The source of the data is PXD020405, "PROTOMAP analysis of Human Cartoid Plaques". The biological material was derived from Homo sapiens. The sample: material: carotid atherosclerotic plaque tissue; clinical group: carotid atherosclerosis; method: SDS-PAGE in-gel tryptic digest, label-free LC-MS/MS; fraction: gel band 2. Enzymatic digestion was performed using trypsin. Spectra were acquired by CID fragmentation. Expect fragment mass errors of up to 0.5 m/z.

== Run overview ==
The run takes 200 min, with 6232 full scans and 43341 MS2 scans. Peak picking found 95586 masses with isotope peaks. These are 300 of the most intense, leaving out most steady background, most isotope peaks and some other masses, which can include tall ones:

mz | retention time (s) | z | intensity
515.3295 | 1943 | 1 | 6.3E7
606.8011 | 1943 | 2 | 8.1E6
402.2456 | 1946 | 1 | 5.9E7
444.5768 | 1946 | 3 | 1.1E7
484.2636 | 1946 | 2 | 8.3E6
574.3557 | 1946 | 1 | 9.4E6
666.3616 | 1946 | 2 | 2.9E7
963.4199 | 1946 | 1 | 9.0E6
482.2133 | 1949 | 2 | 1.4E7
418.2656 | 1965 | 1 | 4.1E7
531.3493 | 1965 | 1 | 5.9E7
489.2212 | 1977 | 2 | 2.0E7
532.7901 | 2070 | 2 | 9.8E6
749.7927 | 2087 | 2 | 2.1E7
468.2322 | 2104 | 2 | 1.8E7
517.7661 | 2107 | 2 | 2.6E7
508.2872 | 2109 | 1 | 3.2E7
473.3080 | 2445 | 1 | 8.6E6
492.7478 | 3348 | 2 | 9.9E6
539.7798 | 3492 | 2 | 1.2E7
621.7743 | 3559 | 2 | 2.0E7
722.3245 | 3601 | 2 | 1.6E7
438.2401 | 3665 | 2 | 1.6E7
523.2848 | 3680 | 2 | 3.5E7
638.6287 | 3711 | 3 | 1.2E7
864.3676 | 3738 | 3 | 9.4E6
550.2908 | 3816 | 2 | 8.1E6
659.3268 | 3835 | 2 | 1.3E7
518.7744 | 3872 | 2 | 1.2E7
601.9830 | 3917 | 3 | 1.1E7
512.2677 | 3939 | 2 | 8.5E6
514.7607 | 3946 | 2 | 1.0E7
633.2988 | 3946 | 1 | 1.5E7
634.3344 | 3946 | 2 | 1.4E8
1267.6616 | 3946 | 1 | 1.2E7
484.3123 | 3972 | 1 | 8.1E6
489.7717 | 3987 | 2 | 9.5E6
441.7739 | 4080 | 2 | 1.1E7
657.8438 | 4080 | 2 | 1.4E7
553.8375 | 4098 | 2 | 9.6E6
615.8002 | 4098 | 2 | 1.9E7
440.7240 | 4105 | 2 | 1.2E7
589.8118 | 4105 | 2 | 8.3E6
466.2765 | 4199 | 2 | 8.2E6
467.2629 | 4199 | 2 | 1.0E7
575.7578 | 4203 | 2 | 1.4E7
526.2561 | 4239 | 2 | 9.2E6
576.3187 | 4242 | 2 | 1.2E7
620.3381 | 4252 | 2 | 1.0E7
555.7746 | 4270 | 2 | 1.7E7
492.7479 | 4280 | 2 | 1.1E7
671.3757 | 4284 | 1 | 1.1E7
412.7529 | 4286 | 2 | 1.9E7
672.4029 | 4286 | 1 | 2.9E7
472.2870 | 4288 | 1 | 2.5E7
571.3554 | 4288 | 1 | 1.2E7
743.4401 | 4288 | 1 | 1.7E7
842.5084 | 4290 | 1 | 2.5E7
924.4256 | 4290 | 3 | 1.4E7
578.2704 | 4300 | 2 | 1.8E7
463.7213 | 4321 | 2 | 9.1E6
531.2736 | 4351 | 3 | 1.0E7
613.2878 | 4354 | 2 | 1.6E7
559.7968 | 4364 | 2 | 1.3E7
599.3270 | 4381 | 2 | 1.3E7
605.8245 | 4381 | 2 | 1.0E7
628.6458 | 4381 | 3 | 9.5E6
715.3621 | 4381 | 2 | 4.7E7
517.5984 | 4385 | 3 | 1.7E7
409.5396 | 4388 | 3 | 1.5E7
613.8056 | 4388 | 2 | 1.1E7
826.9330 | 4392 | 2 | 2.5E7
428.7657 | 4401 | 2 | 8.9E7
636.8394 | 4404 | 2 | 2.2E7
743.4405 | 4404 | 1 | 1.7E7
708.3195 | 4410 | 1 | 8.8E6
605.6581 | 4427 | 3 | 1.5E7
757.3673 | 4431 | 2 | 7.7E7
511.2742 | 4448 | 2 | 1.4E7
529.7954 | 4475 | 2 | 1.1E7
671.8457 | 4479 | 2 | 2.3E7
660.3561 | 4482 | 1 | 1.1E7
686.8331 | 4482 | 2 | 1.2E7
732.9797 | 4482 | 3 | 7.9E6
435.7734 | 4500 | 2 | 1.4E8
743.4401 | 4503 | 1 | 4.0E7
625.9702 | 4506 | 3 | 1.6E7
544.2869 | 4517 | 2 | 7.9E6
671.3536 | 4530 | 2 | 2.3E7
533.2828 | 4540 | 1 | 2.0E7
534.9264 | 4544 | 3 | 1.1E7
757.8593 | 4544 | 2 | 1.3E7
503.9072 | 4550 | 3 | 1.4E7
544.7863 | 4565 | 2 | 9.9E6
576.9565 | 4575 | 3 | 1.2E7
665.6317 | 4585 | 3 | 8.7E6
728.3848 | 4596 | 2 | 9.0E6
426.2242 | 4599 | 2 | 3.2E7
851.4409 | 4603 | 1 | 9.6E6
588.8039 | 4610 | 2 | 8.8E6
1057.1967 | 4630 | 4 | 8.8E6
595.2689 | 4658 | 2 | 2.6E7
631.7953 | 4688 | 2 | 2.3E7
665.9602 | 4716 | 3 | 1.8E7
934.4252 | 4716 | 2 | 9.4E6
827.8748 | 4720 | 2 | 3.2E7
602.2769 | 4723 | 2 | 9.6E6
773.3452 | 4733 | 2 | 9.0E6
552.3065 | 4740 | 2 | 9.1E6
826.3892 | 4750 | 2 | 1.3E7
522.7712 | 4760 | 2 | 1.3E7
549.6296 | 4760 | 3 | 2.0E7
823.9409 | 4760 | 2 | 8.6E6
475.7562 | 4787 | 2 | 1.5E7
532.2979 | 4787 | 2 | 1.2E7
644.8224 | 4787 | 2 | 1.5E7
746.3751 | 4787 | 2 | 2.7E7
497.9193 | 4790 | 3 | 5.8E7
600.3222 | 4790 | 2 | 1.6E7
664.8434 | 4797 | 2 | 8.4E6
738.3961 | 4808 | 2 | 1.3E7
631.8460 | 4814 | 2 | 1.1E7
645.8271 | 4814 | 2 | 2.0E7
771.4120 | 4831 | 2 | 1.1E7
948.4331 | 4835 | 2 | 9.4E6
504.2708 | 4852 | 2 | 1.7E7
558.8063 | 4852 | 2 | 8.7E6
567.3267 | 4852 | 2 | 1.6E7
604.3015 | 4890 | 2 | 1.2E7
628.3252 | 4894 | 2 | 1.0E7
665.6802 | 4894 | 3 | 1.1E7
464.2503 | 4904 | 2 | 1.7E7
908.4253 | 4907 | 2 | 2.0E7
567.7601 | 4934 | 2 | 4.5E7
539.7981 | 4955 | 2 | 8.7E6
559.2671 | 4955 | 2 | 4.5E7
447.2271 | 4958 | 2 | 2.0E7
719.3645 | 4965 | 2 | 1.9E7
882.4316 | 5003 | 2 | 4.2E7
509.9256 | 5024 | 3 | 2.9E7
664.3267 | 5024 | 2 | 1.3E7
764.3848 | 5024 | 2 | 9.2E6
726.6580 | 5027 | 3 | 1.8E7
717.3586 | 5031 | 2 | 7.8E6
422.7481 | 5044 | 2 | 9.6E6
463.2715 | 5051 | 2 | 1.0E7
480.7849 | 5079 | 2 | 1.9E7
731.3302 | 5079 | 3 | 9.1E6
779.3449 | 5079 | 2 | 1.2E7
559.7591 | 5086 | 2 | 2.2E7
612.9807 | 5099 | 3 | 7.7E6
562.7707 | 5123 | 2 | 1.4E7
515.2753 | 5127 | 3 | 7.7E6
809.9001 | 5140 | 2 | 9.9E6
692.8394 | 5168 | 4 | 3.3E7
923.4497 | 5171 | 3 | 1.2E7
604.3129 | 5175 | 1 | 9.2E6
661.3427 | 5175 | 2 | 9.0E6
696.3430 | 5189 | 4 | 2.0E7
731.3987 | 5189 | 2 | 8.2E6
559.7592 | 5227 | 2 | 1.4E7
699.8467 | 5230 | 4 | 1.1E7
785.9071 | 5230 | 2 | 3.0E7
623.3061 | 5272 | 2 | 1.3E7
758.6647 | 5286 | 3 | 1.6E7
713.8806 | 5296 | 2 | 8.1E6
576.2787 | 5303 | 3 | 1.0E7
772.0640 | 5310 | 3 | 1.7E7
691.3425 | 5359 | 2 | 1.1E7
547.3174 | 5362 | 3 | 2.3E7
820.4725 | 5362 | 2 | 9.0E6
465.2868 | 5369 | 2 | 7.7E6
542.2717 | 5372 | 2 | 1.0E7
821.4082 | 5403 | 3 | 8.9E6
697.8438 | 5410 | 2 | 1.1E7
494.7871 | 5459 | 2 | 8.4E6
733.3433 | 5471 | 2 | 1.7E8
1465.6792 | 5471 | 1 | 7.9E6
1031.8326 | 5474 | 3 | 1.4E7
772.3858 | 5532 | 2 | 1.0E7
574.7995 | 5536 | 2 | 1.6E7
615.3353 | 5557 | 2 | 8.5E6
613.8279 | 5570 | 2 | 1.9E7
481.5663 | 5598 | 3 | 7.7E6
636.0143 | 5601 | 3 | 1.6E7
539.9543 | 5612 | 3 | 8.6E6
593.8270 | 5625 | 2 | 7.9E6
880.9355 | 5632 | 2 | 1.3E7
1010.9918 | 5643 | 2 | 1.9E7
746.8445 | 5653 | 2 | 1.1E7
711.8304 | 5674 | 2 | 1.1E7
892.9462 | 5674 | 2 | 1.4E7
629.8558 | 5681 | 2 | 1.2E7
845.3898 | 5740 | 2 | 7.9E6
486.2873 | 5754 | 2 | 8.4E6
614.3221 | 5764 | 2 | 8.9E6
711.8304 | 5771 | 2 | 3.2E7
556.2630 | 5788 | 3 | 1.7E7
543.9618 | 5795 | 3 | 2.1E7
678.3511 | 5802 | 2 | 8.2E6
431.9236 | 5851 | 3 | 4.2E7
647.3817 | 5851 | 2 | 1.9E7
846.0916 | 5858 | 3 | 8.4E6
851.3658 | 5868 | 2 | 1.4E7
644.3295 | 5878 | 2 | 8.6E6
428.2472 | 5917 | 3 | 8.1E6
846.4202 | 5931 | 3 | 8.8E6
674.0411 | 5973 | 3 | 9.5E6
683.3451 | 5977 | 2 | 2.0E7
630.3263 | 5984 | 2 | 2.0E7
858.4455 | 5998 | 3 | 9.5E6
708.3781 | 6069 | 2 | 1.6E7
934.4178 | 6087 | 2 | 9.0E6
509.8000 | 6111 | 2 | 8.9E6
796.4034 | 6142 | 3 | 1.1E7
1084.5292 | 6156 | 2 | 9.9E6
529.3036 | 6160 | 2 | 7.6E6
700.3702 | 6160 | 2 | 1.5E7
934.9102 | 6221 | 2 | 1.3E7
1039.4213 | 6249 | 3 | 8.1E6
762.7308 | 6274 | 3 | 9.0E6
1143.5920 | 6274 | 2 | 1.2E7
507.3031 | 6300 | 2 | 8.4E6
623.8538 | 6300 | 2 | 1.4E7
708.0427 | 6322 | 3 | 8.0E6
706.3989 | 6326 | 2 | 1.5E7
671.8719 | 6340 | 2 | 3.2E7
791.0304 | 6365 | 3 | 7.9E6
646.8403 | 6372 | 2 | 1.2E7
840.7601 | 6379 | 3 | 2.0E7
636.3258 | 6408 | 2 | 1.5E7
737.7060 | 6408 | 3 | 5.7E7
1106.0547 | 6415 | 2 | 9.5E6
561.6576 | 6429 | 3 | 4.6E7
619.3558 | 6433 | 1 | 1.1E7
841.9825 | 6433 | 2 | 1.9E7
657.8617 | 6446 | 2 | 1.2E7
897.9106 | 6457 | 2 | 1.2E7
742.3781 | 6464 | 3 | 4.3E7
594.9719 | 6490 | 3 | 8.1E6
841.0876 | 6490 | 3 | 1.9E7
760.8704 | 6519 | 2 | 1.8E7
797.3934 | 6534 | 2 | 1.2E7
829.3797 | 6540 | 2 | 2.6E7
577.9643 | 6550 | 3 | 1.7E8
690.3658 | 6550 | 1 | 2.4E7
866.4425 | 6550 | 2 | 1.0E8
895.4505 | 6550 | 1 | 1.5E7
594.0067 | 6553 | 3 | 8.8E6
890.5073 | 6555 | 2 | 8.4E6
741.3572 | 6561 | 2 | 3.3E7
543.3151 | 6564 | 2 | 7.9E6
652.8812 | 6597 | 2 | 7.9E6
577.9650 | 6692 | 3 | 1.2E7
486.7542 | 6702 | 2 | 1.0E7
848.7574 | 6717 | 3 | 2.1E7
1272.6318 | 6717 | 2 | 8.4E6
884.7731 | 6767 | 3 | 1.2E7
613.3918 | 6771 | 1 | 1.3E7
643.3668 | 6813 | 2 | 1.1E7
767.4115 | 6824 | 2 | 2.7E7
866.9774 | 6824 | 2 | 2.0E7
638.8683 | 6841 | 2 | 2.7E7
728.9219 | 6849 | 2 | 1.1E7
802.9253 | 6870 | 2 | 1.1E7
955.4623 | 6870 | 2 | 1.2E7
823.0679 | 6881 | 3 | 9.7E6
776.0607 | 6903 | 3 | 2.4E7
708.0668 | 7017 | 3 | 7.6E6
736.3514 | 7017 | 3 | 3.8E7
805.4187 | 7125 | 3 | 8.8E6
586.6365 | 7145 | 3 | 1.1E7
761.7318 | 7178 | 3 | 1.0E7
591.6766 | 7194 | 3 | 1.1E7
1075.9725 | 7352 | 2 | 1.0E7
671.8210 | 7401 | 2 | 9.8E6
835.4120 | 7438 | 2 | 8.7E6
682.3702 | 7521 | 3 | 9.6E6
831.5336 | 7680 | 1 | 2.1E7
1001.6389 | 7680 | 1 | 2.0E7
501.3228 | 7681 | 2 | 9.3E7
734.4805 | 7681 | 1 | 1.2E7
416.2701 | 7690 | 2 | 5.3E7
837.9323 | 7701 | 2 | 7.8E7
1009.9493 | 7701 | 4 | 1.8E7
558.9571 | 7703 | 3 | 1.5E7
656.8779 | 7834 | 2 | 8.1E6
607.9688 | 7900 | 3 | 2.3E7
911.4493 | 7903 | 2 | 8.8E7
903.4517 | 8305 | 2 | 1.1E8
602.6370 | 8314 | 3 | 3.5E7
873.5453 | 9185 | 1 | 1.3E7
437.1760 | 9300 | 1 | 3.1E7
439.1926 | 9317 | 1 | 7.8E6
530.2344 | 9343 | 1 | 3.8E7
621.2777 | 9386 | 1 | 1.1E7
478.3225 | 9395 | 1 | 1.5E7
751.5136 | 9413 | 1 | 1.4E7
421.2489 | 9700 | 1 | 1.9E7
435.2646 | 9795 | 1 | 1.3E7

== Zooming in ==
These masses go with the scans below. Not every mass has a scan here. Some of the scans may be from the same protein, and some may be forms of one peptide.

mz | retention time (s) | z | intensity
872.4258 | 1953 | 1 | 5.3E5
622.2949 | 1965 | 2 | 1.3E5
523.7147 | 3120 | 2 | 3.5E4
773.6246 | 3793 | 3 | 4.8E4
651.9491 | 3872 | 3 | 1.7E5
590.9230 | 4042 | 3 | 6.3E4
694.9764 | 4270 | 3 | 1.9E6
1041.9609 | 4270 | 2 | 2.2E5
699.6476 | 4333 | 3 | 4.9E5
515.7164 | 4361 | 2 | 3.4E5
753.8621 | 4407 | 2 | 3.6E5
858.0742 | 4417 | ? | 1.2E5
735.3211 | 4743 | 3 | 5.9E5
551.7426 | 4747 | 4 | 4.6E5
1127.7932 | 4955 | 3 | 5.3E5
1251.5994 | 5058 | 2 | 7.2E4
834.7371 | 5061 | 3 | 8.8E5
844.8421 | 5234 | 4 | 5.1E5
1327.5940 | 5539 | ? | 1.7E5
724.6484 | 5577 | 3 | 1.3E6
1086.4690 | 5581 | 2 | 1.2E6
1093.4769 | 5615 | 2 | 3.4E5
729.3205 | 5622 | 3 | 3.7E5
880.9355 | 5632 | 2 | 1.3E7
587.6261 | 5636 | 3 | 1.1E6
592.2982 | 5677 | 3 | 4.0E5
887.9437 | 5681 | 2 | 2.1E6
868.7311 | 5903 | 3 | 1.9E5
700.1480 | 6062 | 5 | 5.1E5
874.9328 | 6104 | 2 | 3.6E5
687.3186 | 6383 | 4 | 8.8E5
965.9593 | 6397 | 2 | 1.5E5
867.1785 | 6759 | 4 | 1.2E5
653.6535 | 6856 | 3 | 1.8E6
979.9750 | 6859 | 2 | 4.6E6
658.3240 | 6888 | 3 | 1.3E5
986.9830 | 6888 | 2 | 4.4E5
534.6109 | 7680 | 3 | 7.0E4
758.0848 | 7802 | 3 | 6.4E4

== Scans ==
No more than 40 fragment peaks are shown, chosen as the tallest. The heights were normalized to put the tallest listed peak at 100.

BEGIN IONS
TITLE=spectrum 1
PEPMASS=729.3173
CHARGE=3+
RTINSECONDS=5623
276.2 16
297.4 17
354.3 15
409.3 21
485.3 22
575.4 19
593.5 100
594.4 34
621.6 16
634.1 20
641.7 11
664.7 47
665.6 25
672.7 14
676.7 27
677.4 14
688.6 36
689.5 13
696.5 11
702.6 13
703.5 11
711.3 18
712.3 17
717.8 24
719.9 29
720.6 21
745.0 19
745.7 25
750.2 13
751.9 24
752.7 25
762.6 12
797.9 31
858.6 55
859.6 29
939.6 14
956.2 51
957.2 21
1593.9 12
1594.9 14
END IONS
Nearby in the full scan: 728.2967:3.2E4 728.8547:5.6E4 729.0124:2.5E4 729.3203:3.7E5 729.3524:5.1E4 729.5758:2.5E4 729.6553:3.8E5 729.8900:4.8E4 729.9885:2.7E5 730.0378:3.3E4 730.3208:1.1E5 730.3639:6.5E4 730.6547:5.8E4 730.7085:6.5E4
Putative peptide: C(+57.02)PPGYIGLSC(+71.04)QDC(+57.02)APGYTR (70%); else something else (30%)
From: Basement membrane-specific heparan sulfate proteoglycan core protein (HSPG2, P98160), if the peptide is right
Ions assigned:
276.2,y2
593.5,y5
297.4,y5++
664.7,y6
939.6,y8
621.6,y10++
750.2,y13++
575.4,b5
688.6,b6
745.7,b7
858.6,b8
956.2,b17++
1594.9,y14-NH3
1593.9,b14 or y14-H2O
594.4,y5 isotope
665.6,y6 isotope
689.5,b6 isotope
859.6,b8 isotope

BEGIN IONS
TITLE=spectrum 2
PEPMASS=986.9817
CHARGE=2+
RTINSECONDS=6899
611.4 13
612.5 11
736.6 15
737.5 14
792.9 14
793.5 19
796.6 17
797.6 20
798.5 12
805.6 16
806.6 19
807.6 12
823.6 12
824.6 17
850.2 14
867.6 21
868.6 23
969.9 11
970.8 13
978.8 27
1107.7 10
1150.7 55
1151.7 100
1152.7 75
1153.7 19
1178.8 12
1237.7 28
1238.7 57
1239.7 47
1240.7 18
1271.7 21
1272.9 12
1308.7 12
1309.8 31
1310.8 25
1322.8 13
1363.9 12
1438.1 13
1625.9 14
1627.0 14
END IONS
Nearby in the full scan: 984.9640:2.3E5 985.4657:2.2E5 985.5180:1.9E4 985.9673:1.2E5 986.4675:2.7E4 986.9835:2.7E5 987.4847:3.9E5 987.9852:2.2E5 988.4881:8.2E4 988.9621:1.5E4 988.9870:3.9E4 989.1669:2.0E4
Putative peptide: LYIFQASPADAGQYVC(+57.02)R(+14.02) (35%); else something else (65%)
From: Basement membrane-specific heparan sulfate proteoglycan core protein (HSPG2, P98160), if the peptide is right
Ions assigned:
611.4,y4
796.6,y6
867.6,y7
1150.7,y10
1237.7,y11
1308.7,y12
736.6,b6
823.6,b7
805.6,b7-H2O
806.6,b7-NH3
807.6,b7-NH3 isotope

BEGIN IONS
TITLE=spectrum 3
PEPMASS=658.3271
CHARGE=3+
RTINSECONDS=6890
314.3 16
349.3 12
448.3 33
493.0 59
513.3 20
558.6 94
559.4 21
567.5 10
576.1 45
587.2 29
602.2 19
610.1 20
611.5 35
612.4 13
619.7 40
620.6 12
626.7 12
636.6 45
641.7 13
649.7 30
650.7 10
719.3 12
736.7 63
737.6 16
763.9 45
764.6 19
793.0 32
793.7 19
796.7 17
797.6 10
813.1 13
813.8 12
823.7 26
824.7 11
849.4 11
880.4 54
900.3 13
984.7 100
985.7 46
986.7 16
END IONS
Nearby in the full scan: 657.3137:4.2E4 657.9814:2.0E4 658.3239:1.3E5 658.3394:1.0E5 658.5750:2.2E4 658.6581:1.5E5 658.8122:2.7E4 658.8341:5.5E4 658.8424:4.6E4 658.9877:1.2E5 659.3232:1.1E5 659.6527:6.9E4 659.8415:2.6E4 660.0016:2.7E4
Putative peptide: LYIFQASPADAGQYVC(+71.04)R (65%); else something else (35%)
From: Basement membrane-specific heparan sulfate proteoglycan core protein (HSPG2, P98160), if the peptide is right
Ions assigned:
349.3,y2
448.3,y3
611.5,y4
796.7,y6
576.1,y10++
619.7,y11++
719.3,y13++
849.4,y15++
736.7,b6
823.7,b7
763.9,b14++
813.1,b15++
900.3,b16++
612.4,y4 isotope
737.6,b6 isotope
797.6,y6 isotope
824.7,b7 isotope

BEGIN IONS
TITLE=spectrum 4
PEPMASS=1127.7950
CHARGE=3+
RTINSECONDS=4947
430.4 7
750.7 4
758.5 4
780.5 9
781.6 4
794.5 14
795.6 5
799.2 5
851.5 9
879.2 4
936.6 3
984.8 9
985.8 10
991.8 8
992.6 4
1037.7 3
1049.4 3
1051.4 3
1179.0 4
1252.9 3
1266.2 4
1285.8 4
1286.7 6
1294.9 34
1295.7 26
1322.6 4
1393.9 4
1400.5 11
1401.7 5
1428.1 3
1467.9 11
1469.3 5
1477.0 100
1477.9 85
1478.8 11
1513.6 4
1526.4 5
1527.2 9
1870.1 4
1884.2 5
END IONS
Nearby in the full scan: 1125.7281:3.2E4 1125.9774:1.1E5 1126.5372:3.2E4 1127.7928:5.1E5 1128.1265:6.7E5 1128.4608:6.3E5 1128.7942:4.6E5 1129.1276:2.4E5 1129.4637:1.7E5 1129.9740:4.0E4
Putative peptide: DSQVPGPIGC(+71.04)NC(+57.02)DPQGSVSSQC(+57.02)DAAGQC(+57.02)QC(+57.02)K (35%); else something else (65%)
From: Basement membrane-specific heparan sulfate proteoglycan core protein (HSPG2, P98160), if the peptide is right
Ions assigned:
780.5,y6
1037.7,y9
750.7,y13++
984.8,y18++
1179.0,y21++
1294.9,y23++
1428.1,y26++
1477.0,y27++
1526.4,y28++
430.4,b4
794.5,b8
985.8,b19++
1285.8,y23-H2O++
1467.9,y27-H2O++
851.5,b9 or y7
781.6,y6 isotope
795.6,b8 isotope

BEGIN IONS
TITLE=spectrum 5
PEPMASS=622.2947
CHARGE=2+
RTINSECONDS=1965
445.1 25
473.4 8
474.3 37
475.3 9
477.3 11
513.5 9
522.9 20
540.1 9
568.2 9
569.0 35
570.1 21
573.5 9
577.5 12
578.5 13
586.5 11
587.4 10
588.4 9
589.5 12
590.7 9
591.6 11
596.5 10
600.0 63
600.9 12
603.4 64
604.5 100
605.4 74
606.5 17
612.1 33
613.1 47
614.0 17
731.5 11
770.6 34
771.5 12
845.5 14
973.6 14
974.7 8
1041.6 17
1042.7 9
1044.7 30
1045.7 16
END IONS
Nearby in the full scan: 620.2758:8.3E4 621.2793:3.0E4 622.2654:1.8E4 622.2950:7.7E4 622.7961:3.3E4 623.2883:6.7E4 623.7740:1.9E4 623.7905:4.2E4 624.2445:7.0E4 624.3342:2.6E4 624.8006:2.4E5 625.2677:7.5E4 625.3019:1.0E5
Putative peptide: AQAGANTRPC(+71.04)PS (75%); else something else (25%)
From: Basement membrane-specific heparan sulfate proteoglycan core protein (HSPG2, P98160), if the peptide is right
Ions assigned:
474.3,y4
731.5,y6
845.5,y7
973.6,y9
1044.7,y10
522.9,y10++
513.5,b6
770.6,b8
1041.6,b10
596.5,b7-H2O
613.1,precursor-H2O++
475.3,y4 isotope
771.5,b8 isotope
974.7,y9 isotope
1042.7,b10 isotope
1045.7,y10 isotope

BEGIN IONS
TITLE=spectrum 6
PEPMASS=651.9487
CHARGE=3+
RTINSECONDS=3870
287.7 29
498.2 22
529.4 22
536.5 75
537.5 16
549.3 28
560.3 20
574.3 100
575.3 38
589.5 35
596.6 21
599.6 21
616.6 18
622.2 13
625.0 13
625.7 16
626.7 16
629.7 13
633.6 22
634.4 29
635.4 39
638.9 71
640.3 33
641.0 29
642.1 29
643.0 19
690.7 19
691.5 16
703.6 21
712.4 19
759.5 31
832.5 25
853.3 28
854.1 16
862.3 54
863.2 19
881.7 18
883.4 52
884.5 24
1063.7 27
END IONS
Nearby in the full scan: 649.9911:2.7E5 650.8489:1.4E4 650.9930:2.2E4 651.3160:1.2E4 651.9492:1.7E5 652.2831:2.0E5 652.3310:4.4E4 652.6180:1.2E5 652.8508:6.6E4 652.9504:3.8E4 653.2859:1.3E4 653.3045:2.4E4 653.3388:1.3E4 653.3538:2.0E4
Putative peptide: C(+57.02)APGYYGNPSQGQPC(+57.02)QR(+14.02) (40%); else something else (60%)
From: Basement membrane-specific heparan sulfate proteoglycan core protein (HSPG2, P98160), if the peptide is right
Ions assigned:
574.3,y4
287.7,y4++
759.5,y6
536.5,y9++
622.2,y11++
703.6,y12++
862.3,y15++
549.3,b5
712.4,b6
690.7,b13++
589.5,b11-H2O++
883.4,b8 or b16++
575.3,y4 isotope

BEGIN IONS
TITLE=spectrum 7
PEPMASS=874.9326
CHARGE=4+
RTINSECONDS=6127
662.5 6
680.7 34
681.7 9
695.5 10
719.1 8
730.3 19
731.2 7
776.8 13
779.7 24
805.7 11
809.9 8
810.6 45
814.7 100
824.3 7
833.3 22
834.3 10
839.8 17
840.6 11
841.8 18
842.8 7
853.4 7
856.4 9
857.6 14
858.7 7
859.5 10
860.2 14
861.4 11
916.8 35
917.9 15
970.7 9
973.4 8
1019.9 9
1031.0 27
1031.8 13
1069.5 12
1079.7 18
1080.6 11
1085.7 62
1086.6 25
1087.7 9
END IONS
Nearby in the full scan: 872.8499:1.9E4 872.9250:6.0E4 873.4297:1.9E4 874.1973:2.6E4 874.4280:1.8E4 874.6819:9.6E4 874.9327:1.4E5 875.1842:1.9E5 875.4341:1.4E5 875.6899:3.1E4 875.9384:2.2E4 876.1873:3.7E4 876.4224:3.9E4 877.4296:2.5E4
Putative peptide: IEPSSSHVAEGQTLDLN(+0.98)C(+57.02)VVPGQAHAQVTWHK (45%); else IEPSSSHVAEGQTLDLNC(+57.02)VVPGQAHAQVTWHK at M+1 (10%); else IEPSSSHVAEGQTLDLNC(+57.02)VVPGQAHAQ(+0.98)VTWHK (10%); else IEPSSSHVAEGQTLDLNC(+57.02)VVPGQ(+0.98)AHAQVTWHK (10%); else something else (25%)
From: Basement membrane-specific heparan sulfate proteoglycan core protein (HSPG2, P98160), if the peptide is right
Ions assigned (first sequence):
916.8,y16++
1031.0,y18++
1085.7,y30+++
662.5,b13++
719.1,b14++
833.3,b16++
970.7,b18++
1069.5,b20++

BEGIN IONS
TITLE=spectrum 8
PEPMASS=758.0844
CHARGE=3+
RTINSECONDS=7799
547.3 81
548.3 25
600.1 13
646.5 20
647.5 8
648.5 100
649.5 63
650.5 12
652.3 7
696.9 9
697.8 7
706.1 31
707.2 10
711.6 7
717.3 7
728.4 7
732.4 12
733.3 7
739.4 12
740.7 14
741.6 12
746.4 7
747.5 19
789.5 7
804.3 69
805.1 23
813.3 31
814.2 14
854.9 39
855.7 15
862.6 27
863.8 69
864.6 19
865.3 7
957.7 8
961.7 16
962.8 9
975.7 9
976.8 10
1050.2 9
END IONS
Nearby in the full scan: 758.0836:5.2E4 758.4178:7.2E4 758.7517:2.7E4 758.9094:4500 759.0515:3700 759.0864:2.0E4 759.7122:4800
Putative peptide: TEC(+71.04)IKPVVQEVLTITPFQR (35%); else something else (65%)
From: Complement component C6 (C6, P13671), if the peptide is right
Ions assigned:
547.3,y4
648.5,y5
862.6,y7
975.7,y8
646.5,b5
600.1,b10++
706.1,b12++
813.3,b14++
863.8,b15++
957.7,y8-H2O
747.5,b13-H2O++
804.3,b14-H2O++
854.9,b15-H2O++
976.8,b17-H2O++
548.3,y4 isotope
647.5,b5 isotope

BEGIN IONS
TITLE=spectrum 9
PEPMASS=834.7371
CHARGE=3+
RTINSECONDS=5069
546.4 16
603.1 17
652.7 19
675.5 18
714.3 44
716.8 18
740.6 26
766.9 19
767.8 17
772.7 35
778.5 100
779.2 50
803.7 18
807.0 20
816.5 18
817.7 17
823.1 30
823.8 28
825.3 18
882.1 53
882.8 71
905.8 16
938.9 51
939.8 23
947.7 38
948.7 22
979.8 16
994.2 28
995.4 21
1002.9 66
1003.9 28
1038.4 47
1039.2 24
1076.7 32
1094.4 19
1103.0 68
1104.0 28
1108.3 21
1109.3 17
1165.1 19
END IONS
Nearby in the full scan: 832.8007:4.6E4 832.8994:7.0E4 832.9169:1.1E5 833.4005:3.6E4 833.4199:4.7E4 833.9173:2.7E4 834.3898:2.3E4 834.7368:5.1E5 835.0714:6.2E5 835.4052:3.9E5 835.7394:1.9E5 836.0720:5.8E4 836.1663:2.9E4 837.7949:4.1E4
Putative peptide: GLQEAQLDDTKVQEGSQEEELR (99%)
From: FYVE and coiled-coil domain-containing protein 1 (FYCO1, Q9BQS8)
Ions assigned:
546.4,y4
675.5,y5
803.7,y6
947.7,y8
1076.7,y9
603.1,y10++
652.7,y11++
716.8,y12++
766.9,y13++
882.1,y15++
938.9,y16++
1002.9,y17++
1038.4,y18++
1103.0,y19++
740.6,b7
714.3,b13++
807.0,b15++
1108.3,b20++
905.8,b17-H2O++
778.5,b14++ or y20+++
948.7,y8 isotope

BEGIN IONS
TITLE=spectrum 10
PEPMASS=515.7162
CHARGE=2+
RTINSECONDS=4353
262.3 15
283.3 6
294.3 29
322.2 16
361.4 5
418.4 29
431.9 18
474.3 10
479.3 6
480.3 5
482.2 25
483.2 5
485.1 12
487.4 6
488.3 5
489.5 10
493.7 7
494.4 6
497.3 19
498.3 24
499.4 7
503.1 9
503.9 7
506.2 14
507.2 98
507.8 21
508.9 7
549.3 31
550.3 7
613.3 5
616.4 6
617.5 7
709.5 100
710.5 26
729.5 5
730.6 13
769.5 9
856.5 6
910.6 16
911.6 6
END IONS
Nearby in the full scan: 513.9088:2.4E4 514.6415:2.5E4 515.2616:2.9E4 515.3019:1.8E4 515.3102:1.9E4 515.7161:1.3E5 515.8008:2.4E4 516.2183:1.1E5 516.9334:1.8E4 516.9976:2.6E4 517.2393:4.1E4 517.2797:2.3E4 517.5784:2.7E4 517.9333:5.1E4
Putative peptide: C(+71.04)FC(+57.02)MGVSR (75%); else something else (25%)
From: Basement membrane-specific heparan sulfate proteoglycan core protein (HSPG2, P98160), if the peptide is right
Ions assigned:
262.3,y2
361.4,y3
418.4,y4
549.3,y5
709.5,y6
322.2,b2
482.2,b3
613.3,b4
769.5,b6
294.3,a2
507.2,precursor-H2O++
483.2,b3 isotope
550.3,y5 isotope
710.5,y6 isotope

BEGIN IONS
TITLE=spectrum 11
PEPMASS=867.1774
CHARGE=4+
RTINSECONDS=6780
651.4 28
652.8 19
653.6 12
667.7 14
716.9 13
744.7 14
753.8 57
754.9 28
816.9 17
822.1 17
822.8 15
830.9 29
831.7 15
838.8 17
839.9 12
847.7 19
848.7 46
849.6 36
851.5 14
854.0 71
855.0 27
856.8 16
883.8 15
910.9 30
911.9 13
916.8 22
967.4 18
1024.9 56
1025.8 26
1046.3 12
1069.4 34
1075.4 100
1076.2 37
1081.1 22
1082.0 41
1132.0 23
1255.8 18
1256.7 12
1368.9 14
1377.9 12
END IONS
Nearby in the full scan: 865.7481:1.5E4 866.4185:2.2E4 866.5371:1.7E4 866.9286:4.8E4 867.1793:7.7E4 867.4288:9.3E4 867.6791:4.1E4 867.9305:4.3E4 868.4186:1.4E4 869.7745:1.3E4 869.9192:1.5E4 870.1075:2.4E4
Putative peptide: IESSSSQVAEGQTLDLNC(+57.02)LVAGQ(+0.98)AHAQVTWHK (30%); else IESSSSQVAEGQTLDLNC(+57.02)LVAGQAHAQ(+0.98)VTWHK (25%); else IESSSSQVAEGQTLDLN(+0.98)C(+57.02)LVAGQAHAQVTWHK (15%); else IESSSSQVAEGQTLDLNC(+57.02)LVAGQAHAQVTWHK at M+1 (10%); else something else (20%)
From: Basement membrane-specific heparan sulfate proteoglycan core protein (HSPG2, P98160), if the peptide is right
Ions assigned (first sequence):
910.9,y16++
967.4,y17++
1024.9,y18++
1082.0,y19++
1132.0,y20++
816.9,y22+++
916.8,y25+++
1046.3,y29+++
851.5,y7-H2O
854.0,y15++ or y23-H2O+++
1075.4,b11 or y30+++

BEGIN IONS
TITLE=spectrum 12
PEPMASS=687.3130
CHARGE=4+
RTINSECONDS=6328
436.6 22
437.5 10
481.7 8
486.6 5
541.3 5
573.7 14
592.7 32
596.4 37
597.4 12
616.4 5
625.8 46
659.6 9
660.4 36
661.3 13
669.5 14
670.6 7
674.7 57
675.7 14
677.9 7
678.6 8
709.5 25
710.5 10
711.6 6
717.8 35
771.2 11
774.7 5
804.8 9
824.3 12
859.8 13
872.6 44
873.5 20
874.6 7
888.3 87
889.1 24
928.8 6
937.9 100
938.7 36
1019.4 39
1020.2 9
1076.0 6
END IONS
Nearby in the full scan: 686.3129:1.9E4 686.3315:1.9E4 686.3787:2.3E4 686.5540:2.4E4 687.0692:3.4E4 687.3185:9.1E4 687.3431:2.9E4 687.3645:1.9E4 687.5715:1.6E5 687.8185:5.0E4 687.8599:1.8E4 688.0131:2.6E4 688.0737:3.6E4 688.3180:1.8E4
Putative peptide: HQGSELHFPSVQ(+0.98)PSDAGVYIC(+57.02)TC(+57.02)R (75%); else something else (25%)
From: Basement membrane-specific heparan sulfate proteoglycan core protein (HSPG2, P98160), if the peptide is right
Ions assigned:
596.4,y4
709.5,y5
872.6,y6
486.6,y7++
824.3,b15++
888.3,b17++
937.9,b18++
625.8,b18+++
1019.4,b19++
1076.0,b20++
717.8,b20+++
597.4,y4 isotope
710.5,y5 isotope
873.5,y6 isotope

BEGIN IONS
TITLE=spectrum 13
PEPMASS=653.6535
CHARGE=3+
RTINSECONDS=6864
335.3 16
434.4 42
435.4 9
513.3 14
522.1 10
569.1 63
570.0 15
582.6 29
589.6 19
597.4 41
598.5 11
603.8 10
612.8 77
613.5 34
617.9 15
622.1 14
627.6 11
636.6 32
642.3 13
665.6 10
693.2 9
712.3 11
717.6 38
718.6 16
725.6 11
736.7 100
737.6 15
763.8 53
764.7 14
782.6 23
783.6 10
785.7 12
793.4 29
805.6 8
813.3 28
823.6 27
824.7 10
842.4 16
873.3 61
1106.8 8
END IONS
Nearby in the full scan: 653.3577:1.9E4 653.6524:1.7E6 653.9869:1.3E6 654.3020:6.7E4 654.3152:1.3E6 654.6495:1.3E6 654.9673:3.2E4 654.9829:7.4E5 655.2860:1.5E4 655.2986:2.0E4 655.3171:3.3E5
Putative peptide: LYIFQASPADAGQYVC(+57.02)R (99%)
From: Basement membrane-specific heparan sulfate proteoglycan core protein (HSPG2, P98160)
Ions assigned:
335.3,y2
434.4,y3
597.4,y4
725.6,y5
782.6,y6
569.1,y10++
612.8,y11++
712.3,y13++
785.7,y14++
842.4,y15++
665.6,b5
736.7,b6
823.6,b7
1106.8,b10
589.6,b11++
617.9,b12++
763.8,b14++
813.3,b15++
805.6,b7-H2O
435.4,y3 isotope
598.5,y4 isotope
737.6,b6 isotope
783.6,y6 isotope
824.7,b7 isotope

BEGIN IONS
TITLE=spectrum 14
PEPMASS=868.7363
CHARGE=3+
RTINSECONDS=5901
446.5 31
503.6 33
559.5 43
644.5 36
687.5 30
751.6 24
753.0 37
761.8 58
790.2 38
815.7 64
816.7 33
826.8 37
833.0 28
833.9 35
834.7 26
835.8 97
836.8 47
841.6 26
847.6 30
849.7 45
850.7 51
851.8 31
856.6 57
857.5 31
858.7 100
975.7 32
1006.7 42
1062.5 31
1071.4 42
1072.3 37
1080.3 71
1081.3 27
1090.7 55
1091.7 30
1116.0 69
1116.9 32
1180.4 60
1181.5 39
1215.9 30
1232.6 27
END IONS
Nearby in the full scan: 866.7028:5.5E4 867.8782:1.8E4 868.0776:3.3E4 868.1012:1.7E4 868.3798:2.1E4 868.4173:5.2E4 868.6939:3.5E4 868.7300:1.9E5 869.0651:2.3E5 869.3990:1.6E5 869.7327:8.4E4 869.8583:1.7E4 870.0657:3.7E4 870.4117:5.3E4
Putative peptide: E(+14.02)GEC(+57.02)QQLREEVEQC(+57.02)QQLAEAR (20%); else EGE(+14.02)C(+57.02)QQLREEVEQC(+57.02)QQLAEAR (20%); else EGEC(+57.02)QQLR(+14.02)EEVEQC(+57.02)QQLAEAR (15%); else EGEC(+57.02)QQLRE(+14.02)EVEQC(+57.02)QQLAEAR (15%); else something else (30%)
From: FYVE and coiled-coil domain-containing protein 1 (FYCO1, Q9BQS8), if the peptide is right
Ions assigned (first sequence):
446.5,y4
559.5,y5
687.5,y6
975.7,y8
1232.6,y10
751.6,b12++
1080.3,b17++
1116.0,b18++
1180.4,b19++
1215.9,b20++
841.6,b7-H2O
815.7,y7 or b13++

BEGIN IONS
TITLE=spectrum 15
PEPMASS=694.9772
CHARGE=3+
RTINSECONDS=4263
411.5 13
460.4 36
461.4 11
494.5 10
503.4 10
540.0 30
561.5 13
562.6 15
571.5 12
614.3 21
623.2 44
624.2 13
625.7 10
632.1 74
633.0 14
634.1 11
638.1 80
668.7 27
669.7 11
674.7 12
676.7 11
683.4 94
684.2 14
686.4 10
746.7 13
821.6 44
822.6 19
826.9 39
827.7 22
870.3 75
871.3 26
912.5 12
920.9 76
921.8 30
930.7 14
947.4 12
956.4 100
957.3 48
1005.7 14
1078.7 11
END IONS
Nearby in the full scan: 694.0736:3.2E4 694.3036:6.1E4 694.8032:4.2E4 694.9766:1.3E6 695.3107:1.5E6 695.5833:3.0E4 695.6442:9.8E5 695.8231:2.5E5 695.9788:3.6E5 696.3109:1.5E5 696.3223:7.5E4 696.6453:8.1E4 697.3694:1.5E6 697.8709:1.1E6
Putative peptide: ATATSC(+57.02)RPC(+57.02)PC(+57.02)PYIDASR (99%)
From: Basement membrane-specific heparan sulfate proteoglycan core protein (HSPG2, P98160)
Ions assigned:
561.5,y5
821.6,y7
411.5,y7++
1078.7,y9
540.0,y9++
668.7,y11++
746.7,y12++
826.9,y13++
870.3,y14++
920.9,y15++
614.3,y15+++
956.4,y16++
638.1,y16+++
503.4,b9++
632.1,b11++
822.6,y7 isotope

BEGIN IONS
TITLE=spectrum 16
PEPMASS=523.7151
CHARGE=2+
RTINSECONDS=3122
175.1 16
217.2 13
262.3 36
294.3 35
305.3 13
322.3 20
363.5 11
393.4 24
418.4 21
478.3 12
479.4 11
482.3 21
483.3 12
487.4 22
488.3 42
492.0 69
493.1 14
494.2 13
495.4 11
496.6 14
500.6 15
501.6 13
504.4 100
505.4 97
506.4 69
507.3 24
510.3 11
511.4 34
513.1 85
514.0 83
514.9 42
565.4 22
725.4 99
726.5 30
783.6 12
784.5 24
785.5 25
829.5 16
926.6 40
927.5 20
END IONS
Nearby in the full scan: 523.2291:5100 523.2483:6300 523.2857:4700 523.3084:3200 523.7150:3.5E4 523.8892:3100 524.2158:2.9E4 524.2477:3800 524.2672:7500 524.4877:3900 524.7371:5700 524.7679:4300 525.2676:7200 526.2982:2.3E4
Putative peptide: C(+71.04)FC(+57.02)M(+15.99)GVSR (75%); else something else (25%)
From: Basement membrane-specific heparan sulfate proteoglycan core protein (HSPG2, P98160), if the peptide is right
Ions assigned:
175.1,y1
262.3,y2
418.4,y4
565.4,y5
725.4,y6
363.5,y6++
322.3,b2
482.3,b3
785.5,b6
294.3,a2
726.5,y6 isotope

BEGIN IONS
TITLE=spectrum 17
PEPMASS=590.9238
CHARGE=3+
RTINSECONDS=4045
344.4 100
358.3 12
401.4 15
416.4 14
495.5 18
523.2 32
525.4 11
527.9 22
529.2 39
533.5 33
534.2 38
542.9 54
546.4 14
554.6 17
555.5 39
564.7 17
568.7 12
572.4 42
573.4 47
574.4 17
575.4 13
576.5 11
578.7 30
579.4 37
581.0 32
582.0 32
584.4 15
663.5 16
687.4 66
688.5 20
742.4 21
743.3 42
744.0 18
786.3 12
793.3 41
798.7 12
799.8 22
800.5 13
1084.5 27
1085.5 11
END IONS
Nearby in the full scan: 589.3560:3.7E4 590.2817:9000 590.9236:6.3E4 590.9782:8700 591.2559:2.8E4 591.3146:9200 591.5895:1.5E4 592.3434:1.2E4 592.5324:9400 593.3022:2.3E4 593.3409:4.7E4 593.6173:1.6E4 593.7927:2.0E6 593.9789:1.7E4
Putative peptide: GDLC(+57.02)EHEENPC(+71.04)QLR (75%); else something else (25%)
From: Basement membrane-specific heparan sulfate proteoglycan core protein (HSPG2, P98160), if the peptide is right
Ions assigned:
416.4,y3
687.4,y5
344.4,y5++
401.4,y6++
663.5,y10++
743.3,y11++
799.8,y12++
1084.5,b9
542.9,b9++
742.4,b12++
798.7,b13++
572.4,y4-H2O or y13+++
688.5,y5 isotope
1085.5,b9 isotope

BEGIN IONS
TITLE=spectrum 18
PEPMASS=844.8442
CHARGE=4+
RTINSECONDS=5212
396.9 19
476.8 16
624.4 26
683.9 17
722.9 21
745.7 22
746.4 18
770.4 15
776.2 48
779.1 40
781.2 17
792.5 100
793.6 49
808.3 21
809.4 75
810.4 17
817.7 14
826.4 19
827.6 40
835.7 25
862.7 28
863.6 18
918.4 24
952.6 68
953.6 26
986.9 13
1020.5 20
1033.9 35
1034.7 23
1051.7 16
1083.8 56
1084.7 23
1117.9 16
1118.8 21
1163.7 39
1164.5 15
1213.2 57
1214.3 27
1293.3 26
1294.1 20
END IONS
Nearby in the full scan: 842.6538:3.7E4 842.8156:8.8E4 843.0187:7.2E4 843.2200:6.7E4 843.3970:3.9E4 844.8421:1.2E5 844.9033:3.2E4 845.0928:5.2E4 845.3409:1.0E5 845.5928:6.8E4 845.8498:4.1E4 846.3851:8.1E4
Putative peptide: DRPC(+57.02)QN(+0.98)GGQC(+57.02)HDSESSSYVC(+57.02)VC(+57.02)PAGFTGSR (35%); else something else (65%)
From: Basement membrane-specific heparan sulfate proteoglycan core protein (HSPG2, P98160), if the peptide is right
Ions assigned:
624.4,y6
792.5,y8
396.9,y8++
952.6,y9
476.8,y9++
1051.7,y10
781.2,y14++
1083.8,b19++
722.9,b19+++
1163.7,b20++
776.2,b20+++
1213.2,b21++
809.4,b21+++
1293.3,b22++
862.7,b22+++
986.9,b26+++
1020.5,b27+++
1033.9,b18++ or y19++
793.6,y8 isotope
953.6,y9 isotope

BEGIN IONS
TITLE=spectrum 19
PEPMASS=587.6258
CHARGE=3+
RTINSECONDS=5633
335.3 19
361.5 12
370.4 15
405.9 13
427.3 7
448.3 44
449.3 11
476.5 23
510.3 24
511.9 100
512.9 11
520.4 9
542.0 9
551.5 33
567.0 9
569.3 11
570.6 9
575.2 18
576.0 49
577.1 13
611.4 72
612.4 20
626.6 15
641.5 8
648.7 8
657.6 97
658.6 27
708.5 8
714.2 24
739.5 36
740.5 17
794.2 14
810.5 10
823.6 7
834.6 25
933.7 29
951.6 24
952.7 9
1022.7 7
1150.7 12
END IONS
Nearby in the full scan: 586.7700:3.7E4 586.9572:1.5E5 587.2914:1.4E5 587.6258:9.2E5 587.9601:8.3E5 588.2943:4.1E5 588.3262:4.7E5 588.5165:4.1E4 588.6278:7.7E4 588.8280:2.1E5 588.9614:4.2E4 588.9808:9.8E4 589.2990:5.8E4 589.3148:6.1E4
Putative peptide: LPAVEPTDQAQYLC(+57.02)R (99%)
From: Basement membrane-specific heparan sulfate proteoglycan core protein (HSPG2, P98160)
Ions assigned:
335.3,y2
448.3,y3
611.4,y4
739.5,y5
370.4,y5++
810.5,y6
405.9,y6++
626.6,y10++
510.3,b5
708.5,b7
823.6,b8
951.6,b9
476.5,b9++
1022.7,b10
511.9,b10++
1150.7,b11
576.0,b11++
657.6,b12++
714.2,b13++
794.2,b14++
567.0,b11-H2O++
449.3,y3 isotope
612.4,y4 isotope
952.7,b9 isotope

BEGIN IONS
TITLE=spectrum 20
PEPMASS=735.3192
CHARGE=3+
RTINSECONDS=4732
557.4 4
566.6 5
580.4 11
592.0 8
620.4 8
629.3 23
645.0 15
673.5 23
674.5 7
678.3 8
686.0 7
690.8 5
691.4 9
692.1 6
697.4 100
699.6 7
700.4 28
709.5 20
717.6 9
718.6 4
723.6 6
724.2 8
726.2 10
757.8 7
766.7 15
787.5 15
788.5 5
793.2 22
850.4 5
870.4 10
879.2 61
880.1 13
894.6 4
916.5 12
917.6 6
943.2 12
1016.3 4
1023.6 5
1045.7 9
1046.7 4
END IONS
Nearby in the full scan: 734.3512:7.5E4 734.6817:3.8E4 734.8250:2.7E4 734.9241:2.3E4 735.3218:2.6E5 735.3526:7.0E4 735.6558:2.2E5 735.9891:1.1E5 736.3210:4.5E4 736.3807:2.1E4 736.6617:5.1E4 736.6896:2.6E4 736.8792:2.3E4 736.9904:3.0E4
Putative peptide: DGFKGDLC(+57.02)EHEENPC(+57.02)QLR (99%)
From: Basement membrane-specific heparan sulfate proteoglycan core protein (HSPG2, P98160)
Ions assigned:
673.5,y5
787.5,y6
916.5,y7
592.0,y9++
793.2,y12++
850.4,y13++
879.2,y14++
943.2,y15++
629.3,y15+++
697.4,y17+++
620.4,b6
580.4,b10++
645.0,b11++
709.5,b12++
766.7,b13++
700.4,b12-H2O++
674.5,y5 isotope
788.5,y6 isotope
917.6,y7 isotope

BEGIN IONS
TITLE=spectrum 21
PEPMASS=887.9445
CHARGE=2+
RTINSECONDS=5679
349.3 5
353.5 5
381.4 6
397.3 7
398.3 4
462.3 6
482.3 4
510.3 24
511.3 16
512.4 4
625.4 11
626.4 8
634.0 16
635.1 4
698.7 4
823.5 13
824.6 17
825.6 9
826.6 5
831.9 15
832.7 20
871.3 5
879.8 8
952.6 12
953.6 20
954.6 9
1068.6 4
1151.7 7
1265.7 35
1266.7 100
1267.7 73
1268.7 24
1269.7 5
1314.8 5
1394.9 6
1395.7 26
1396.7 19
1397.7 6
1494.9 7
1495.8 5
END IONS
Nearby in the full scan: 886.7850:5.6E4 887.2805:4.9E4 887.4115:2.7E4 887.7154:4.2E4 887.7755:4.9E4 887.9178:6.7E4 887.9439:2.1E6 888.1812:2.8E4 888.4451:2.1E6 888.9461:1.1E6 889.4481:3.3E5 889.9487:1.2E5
Relative to scan 19, the neutral mass is about 14.02 Da heavier. The peaks in common include that scan's b5 and b8. Moved by the same mass: scan 19's y2 to 349.3, y3 to 462.3, y4 to 625.4, y6 to 824.6.
Putative peptide: LPAVEPTDQAQYLC(+57.02)R(+14.02) (90%)
From: Basement membrane-specific heparan sulfate proteoglycan core protein (HSPG2, P98160)
Ions assigned:
349.3,y2
462.3,y3
625.4,y4
824.6,y6
952.6,y7
1265.7,y10
1394.9,y11
381.4,b4
510.3,b5
823.5,b8
1151.7,y9-NH3
353.5,a4
482.3,a5
825.6,y6 isotope

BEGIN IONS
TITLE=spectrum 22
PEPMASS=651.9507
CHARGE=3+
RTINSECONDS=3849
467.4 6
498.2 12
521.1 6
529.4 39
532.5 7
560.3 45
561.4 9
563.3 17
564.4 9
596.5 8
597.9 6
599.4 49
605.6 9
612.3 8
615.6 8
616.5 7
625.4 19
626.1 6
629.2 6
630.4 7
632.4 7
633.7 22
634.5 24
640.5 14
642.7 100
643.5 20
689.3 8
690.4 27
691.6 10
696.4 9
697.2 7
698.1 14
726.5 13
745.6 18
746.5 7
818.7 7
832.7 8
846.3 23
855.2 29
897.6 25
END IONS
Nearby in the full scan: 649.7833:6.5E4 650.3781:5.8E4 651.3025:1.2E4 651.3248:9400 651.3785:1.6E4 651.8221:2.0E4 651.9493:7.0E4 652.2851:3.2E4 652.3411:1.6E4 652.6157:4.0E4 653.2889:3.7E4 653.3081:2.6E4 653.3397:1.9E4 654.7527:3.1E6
Putative peptide: C(+71.04)APGYYGNPSQGQPC(+57.02)QR (35%); else something else (65%)
From: Basement membrane-specific heparan sulfate proteoglycan core protein (HSPG2, P98160), if the peptide is right
Ions assigned:
560.3,y4
745.6,y6
529.4,y9++
696.4,y12++
855.2,y15++
563.3,b5
726.5,b6
897.6,b8
498.2,b9++
605.6,b11++
698.1,b13++
532.5,b10-H2O++
596.5,b11-H2O++
561.4,y4 isotope

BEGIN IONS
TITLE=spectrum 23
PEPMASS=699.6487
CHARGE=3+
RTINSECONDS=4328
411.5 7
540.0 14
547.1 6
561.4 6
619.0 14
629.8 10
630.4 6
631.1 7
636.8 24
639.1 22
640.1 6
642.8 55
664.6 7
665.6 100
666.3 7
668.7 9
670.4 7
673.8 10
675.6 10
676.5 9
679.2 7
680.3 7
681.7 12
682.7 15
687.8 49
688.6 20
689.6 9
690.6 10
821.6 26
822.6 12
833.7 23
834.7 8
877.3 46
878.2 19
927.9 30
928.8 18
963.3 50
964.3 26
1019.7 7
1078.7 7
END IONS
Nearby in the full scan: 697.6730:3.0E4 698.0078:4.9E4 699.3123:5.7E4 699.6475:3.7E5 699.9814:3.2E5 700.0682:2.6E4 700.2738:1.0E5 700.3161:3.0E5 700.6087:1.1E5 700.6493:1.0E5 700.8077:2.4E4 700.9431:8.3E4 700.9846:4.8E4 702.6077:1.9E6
Putative peptide: ATATSC(+57.02)R(+14.02)PC(+57.02)PC(+57.02)PYIDASR (40%); else something else (60%)
From: Basement membrane-specific heparan sulfate proteoglycan core protein (HSPG2, P98160), if the peptide is right
Ions assigned:
561.4,y5
821.6,y7
411.5,y7++
1078.7,y9
540.0,y9++
668.7,y11++
833.7,y13++
877.3,y14++
927.9,y15++
963.3,y16++
642.8,y16+++
1019.7,b9
639.1,b11++
629.8,b11-H2O++
822.6,y7 isotope

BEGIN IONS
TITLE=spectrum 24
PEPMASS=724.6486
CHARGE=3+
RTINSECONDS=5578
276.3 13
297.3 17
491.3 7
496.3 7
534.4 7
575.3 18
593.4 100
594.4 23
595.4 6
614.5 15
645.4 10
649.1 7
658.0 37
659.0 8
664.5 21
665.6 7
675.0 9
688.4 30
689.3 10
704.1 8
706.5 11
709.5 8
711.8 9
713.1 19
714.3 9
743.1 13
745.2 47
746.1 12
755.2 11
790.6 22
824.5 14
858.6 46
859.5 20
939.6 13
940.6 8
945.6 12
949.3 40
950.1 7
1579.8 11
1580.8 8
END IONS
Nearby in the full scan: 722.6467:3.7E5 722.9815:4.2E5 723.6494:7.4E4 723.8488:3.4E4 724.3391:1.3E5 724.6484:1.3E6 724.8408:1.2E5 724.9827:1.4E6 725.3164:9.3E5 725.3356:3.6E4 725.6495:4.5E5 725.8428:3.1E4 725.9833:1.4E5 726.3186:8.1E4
Putative peptide: C(+57.02)PPGYIGLSC(+57.02)QDC(+57.02)APGYTR (99%)
From: Basement membrane-specific heparan sulfate proteoglycan core protein (HSPG2, P98160)
Ions assigned:
276.3,y2
496.3,y4
593.4,y5
297.3,y5++
664.5,y6
824.5,y7
939.6,y8
534.4,y9++
614.5,y10++
658.0,y11++
743.1,y13++
575.3,b5
688.4,b6
858.6,b8
945.6,b9
675.0,b12++
755.2,b13++
1579.8,b14
949.3,b17++
649.1,y11-H2O++
790.6,b14++ or y14-H2O++
594.4,y5 isotope
665.6,y6 isotope
689.3,b6 isotope
859.5,b8 isotope
940.6,y8 isotope
1580.8,b14 isotope

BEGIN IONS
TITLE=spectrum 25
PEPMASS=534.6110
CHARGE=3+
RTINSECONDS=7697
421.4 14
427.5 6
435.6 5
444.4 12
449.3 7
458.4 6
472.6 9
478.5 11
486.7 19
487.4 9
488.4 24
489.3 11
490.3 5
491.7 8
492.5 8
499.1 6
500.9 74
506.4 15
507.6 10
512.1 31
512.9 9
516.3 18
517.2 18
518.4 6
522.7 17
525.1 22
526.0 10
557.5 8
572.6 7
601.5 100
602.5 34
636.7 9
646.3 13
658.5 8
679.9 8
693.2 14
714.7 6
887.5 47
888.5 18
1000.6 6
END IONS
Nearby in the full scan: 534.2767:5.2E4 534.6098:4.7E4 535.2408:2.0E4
Putative peptide: DTLQEANDILNNLK at M+1 (90%); else IEHSTFDGLDRRR (5%)
From: Laminin subunit gamma-1 (LAMC1, P11047)
Ions assigned (first sequence):
488.4,y4
601.5,y5
714.7,y6
472.6,y8++
572.6,y10++
636.7,y11++
693.2,y12++
458.4,b4
658.5,b6
887.5,b8
444.4,b8++
1000.6,b9
500.9,b9++
557.5,b10++
602.5,y5 isotope
888.5,b8 isotope

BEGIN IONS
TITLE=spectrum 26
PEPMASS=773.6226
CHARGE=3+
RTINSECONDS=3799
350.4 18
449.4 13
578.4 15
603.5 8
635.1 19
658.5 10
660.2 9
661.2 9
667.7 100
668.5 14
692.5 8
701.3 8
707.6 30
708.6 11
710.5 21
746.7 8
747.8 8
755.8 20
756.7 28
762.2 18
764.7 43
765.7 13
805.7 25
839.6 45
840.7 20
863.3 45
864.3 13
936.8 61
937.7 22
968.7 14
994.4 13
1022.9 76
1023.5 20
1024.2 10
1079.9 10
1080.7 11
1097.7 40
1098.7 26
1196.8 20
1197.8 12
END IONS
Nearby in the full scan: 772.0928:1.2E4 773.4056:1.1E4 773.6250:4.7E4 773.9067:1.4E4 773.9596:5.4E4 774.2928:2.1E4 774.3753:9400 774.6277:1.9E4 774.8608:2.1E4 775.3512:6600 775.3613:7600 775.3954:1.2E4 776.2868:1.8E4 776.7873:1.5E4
Putative peptide: C(+57.02)DGDFDC(+57.02)EDR(+14.02)TDEANC(+57.02)PTK (10%); else C(+57.02)DGDFDC(+57.02)EDRTDE(+14.02)ANC(+57.02)PTK (10%); else C(+57.02)DGDFDC(+57.02)EDRTD(+14.02)EANC(+57.02)PTK (10%); else something else (70%)
From: Basement membrane-specific heparan sulfate proteoglycan core protein (HSPG2, P98160), if the peptide is right
Ions assigned (first sequence):
603.5,y10++
661.2,y11++
805.7,y13++
863.3,y14++
936.8,y15++
994.4,y16++
1022.9,y17++
1079.9,y18++

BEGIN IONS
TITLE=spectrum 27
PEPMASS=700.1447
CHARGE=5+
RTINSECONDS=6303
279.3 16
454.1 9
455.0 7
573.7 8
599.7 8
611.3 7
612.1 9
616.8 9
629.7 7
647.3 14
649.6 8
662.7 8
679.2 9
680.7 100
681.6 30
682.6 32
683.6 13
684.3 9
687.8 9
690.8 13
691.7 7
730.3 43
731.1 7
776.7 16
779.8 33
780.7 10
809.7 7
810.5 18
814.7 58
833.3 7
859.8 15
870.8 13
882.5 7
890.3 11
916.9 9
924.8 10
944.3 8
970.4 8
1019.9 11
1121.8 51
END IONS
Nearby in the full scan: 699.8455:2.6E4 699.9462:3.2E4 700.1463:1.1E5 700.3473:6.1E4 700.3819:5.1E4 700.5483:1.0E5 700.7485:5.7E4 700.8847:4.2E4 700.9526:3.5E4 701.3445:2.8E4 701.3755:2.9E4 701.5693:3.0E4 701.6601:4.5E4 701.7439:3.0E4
Putative peptide: IEPSSSHVAEGQ(+0.98)TLDLNC(+57.02)VVPGQAHAQVTWHK (25%); else IEPSSSHVAEGQTLDLN(+0.98)C(+57.02)VVPGQAHAQVTWHK (20%); else IEPSSSHVAEGQTLDLNC(+57.02)VVPGQAHAQ(+0.98)VTWHK (20%); else IEPSSSHVAEGQTLDLNC(+57.02)VVPGQ(+0.98)AHAQVTWHK (15%); else something else (20%)
From: Basement membrane-specific heparan sulfate proteoglycan core protein (HSPG2, P98160), if the peptide is right
Ions assigned (first sequence):
680.7,y12++
730.3,y13++
779.8,y14++
916.9,y16++
611.3,y16+++
612.1,b12++
662.7,b13++
776.7,b15++
833.3,b16++
1019.9,b19++
890.3,b17++ or b9-H2O
970.4,b18++ or b28-H2O+++

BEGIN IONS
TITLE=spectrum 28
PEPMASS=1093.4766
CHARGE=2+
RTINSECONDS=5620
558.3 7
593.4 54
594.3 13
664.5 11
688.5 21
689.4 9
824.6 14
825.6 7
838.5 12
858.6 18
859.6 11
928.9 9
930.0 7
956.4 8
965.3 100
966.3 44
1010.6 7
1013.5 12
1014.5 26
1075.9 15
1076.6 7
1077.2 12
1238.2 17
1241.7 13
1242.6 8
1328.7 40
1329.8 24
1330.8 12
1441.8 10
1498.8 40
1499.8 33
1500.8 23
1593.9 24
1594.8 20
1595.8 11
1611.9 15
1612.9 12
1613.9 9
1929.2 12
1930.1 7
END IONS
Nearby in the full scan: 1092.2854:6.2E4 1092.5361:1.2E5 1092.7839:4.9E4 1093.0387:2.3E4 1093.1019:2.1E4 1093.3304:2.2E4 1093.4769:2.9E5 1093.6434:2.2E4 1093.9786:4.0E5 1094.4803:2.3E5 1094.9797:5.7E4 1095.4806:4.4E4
Against scan 24, this peptide measures about 14.01 Da heavier. Shared peaks include scan 24's b6, b8, y5, y6 and y7.
Putative peptide: C(+57.02)PPGYIGLSC(+71.04)QDC(+57.02)APGYTR (65%); else something else (35%)
From: Basement membrane-specific heparan sulfate proteoglycan core protein (HSPG2, P98160), if the peptide is right
Ions assigned:
593.4,y5
664.5,y6
824.6,y7
1241.7,y10
1328.7,y11
1441.8,y12
1498.8,y13
1611.9,y14
1929.2,y17
965.3,y17++
1013.5,y18++
688.5,b6
858.6,b8
558.3,b5-NH3
1593.9,b14 or y14-H2O
594.3,y5 isotope
689.4,b6 isotope
825.6,y7 isotope
859.6,b8 isotope
1242.6,y10 isotope
1329.8,y11 isotope
1499.8,y13 isotope
1612.9,y14 isotope
1930.1,y17 isotope

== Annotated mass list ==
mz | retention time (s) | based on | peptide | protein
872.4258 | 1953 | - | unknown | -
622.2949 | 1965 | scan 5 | AQAGANTRPC(+71.04)PS (uncertain) | HSPG2, if the peptide is right
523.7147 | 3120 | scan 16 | C(+71.04)FC(+57.02)M(+15.99)GVSR (uncertain) | HSPG2, if the peptide is right
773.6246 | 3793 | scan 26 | C(+57.02)DGDFDC(+57.02)EDR(+14.02)TDEANC(+57.02)PTK (only a guess) | HSPG2, if the peptide is right
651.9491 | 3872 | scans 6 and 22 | C(+57.02)APGYYGNPSQGQPC(+57.02)QR(+14.02) (only a guess) | HSPG2, if the peptide is right
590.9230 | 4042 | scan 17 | GDLC(+57.02)EHEENPC(+71.04)QLR (uncertain) | HSPG2, if the peptide is right
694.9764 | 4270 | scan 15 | ATATSC(+57.02)RPC(+57.02)PC(+57.02)PYIDASR | HSPG2
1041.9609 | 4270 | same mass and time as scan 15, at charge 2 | ATATSC(+57.02)RPC(+57.02)PC(+57.02)PYIDASR | HSPG2
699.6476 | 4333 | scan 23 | ATATSC(+57.02)R(+14.02)PC(+57.02)PC(+57.02)PYIDASR (only a guess) | HSPG2, if the peptide is right
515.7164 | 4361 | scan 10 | C(+71.04)FC(+57.02)MGVSR (uncertain) | HSPG2, if the peptide is right
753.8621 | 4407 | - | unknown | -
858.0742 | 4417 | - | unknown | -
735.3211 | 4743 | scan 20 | DGFKGDLC(+57.02)EHEENPC(+57.02)QLR | HSPG2
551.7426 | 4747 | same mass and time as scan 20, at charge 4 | DGFKGDLC(+57.02)EHEENPC(+57.02)QLR | HSPG2
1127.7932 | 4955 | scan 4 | DSQVPGPIGC(+71.04)NC(+57.02)DPQGSVSSQC(+57.02)DAAGQC(+57.02)QC(+57.02)K (only a guess) | HSPG2, if the peptide is right
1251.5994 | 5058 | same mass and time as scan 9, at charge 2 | GLQEAQLDDTKVQEGSQEEELR | FYCO1
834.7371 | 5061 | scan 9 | GLQEAQLDDTKVQEGSQEEELR | FYCO1
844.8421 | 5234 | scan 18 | DRPC(+57.02)QN(+0.98)GGQC(+57.02)HDSESSSYVC(+57.02)VC(+57.02)PAGFTGSR (only a guess) | HSPG2, if the peptide is right
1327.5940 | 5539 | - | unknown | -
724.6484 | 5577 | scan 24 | C(+57.02)PPGYIGLSC(+57.02)QDC(+57.02)APGYTR | HSPG2
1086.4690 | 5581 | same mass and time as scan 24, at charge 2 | C(+57.02)PPGYIGLSC(+57.02)QDC(+57.02)APGYTR | HSPG2
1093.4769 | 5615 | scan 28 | C(+57.02)PPGYIGLSC(+71.04)QDC(+57.02)APGYTR (uncertain) | HSPG2, if the peptide is right
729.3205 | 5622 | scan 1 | C(+57.02)PPGYIGLSC(+71.04)QDC(+57.02)APGYTR (uncertain) | HSPG2, if the peptide is right
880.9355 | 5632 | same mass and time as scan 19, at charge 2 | LPAVEPTDQAQYLC(+57.02)R | HSPG2
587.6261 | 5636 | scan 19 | LPAVEPTDQAQYLC(+57.02)R | HSPG2
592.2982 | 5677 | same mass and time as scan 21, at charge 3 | LPAVEPTDQAQYLC(+57.02)R(+14.02) | HSPG2
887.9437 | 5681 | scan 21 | LPAVEPTDQAQYLC(+57.02)R(+14.02) | HSPG2
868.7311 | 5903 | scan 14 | E(+14.02)GEC(+57.02)QQLREEVEQC(+57.02)QQLAEAR (only a guess) | FYCO1, if the peptide is right
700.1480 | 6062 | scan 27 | IEPSSSHVAEGQ(+0.98)TLDLNC(+57.02)VVPGQAHAQVTWHK (only a guess) | HSPG2, if the peptide is right
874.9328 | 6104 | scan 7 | IEPSSSHVAEGQTLDLN(+0.98)C(+57.02)VVPGQAHAQVTWHK (only a guess) | HSPG2, if the peptide is right
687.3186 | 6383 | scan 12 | HQGSELHFPSVQ(+0.98)PSDAGVYIC(+57.02)TC(+57.02)R (uncertain) | HSPG2, if the peptide is right
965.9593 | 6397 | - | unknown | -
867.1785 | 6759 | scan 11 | IESSSSQVAEGQTLDLNC(+57.02)LVAGQ(+0.98)AHAQVTWHK (only a guess) | HSPG2, if the peptide is right
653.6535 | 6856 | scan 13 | LYIFQASPADAGQYVC(+57.02)R | HSPG2
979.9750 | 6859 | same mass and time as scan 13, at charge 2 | LYIFQASPADAGQYVC(+57.02)R | HSPG2
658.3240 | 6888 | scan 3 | LYIFQASPADAGQYVC(+71.04)R (uncertain) | HSPG2, if the peptide is right
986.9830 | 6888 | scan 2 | LYIFQASPADAGQYVC(+57.02)R(+14.02) (only a guess) | HSPG2, if the peptide is right
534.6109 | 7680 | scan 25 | DTLQEANDILNNLK at M+1 | LAMC1
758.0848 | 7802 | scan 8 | TEC(+71.04)IKPVVQEVLTITPFQR (only a guess) | C6, if the peptide is right

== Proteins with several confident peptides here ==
- Scans 13, 15, 19, 20, 21 and 24: 5 peptides of Basement membrane-specific heparan sulfate proteoglycan core protein (HSPG2, P98160). These scans cover residues 806-823, 1532-1550, 1920-1934, 2296-2312 and 4133-4150 of its 4391 residues. Scans 1, 2, 3, 4, 5, 6, 7, 10, 11, 12, 16, 17, 18, 22, 23, 26, 27 and 28 may belong here too.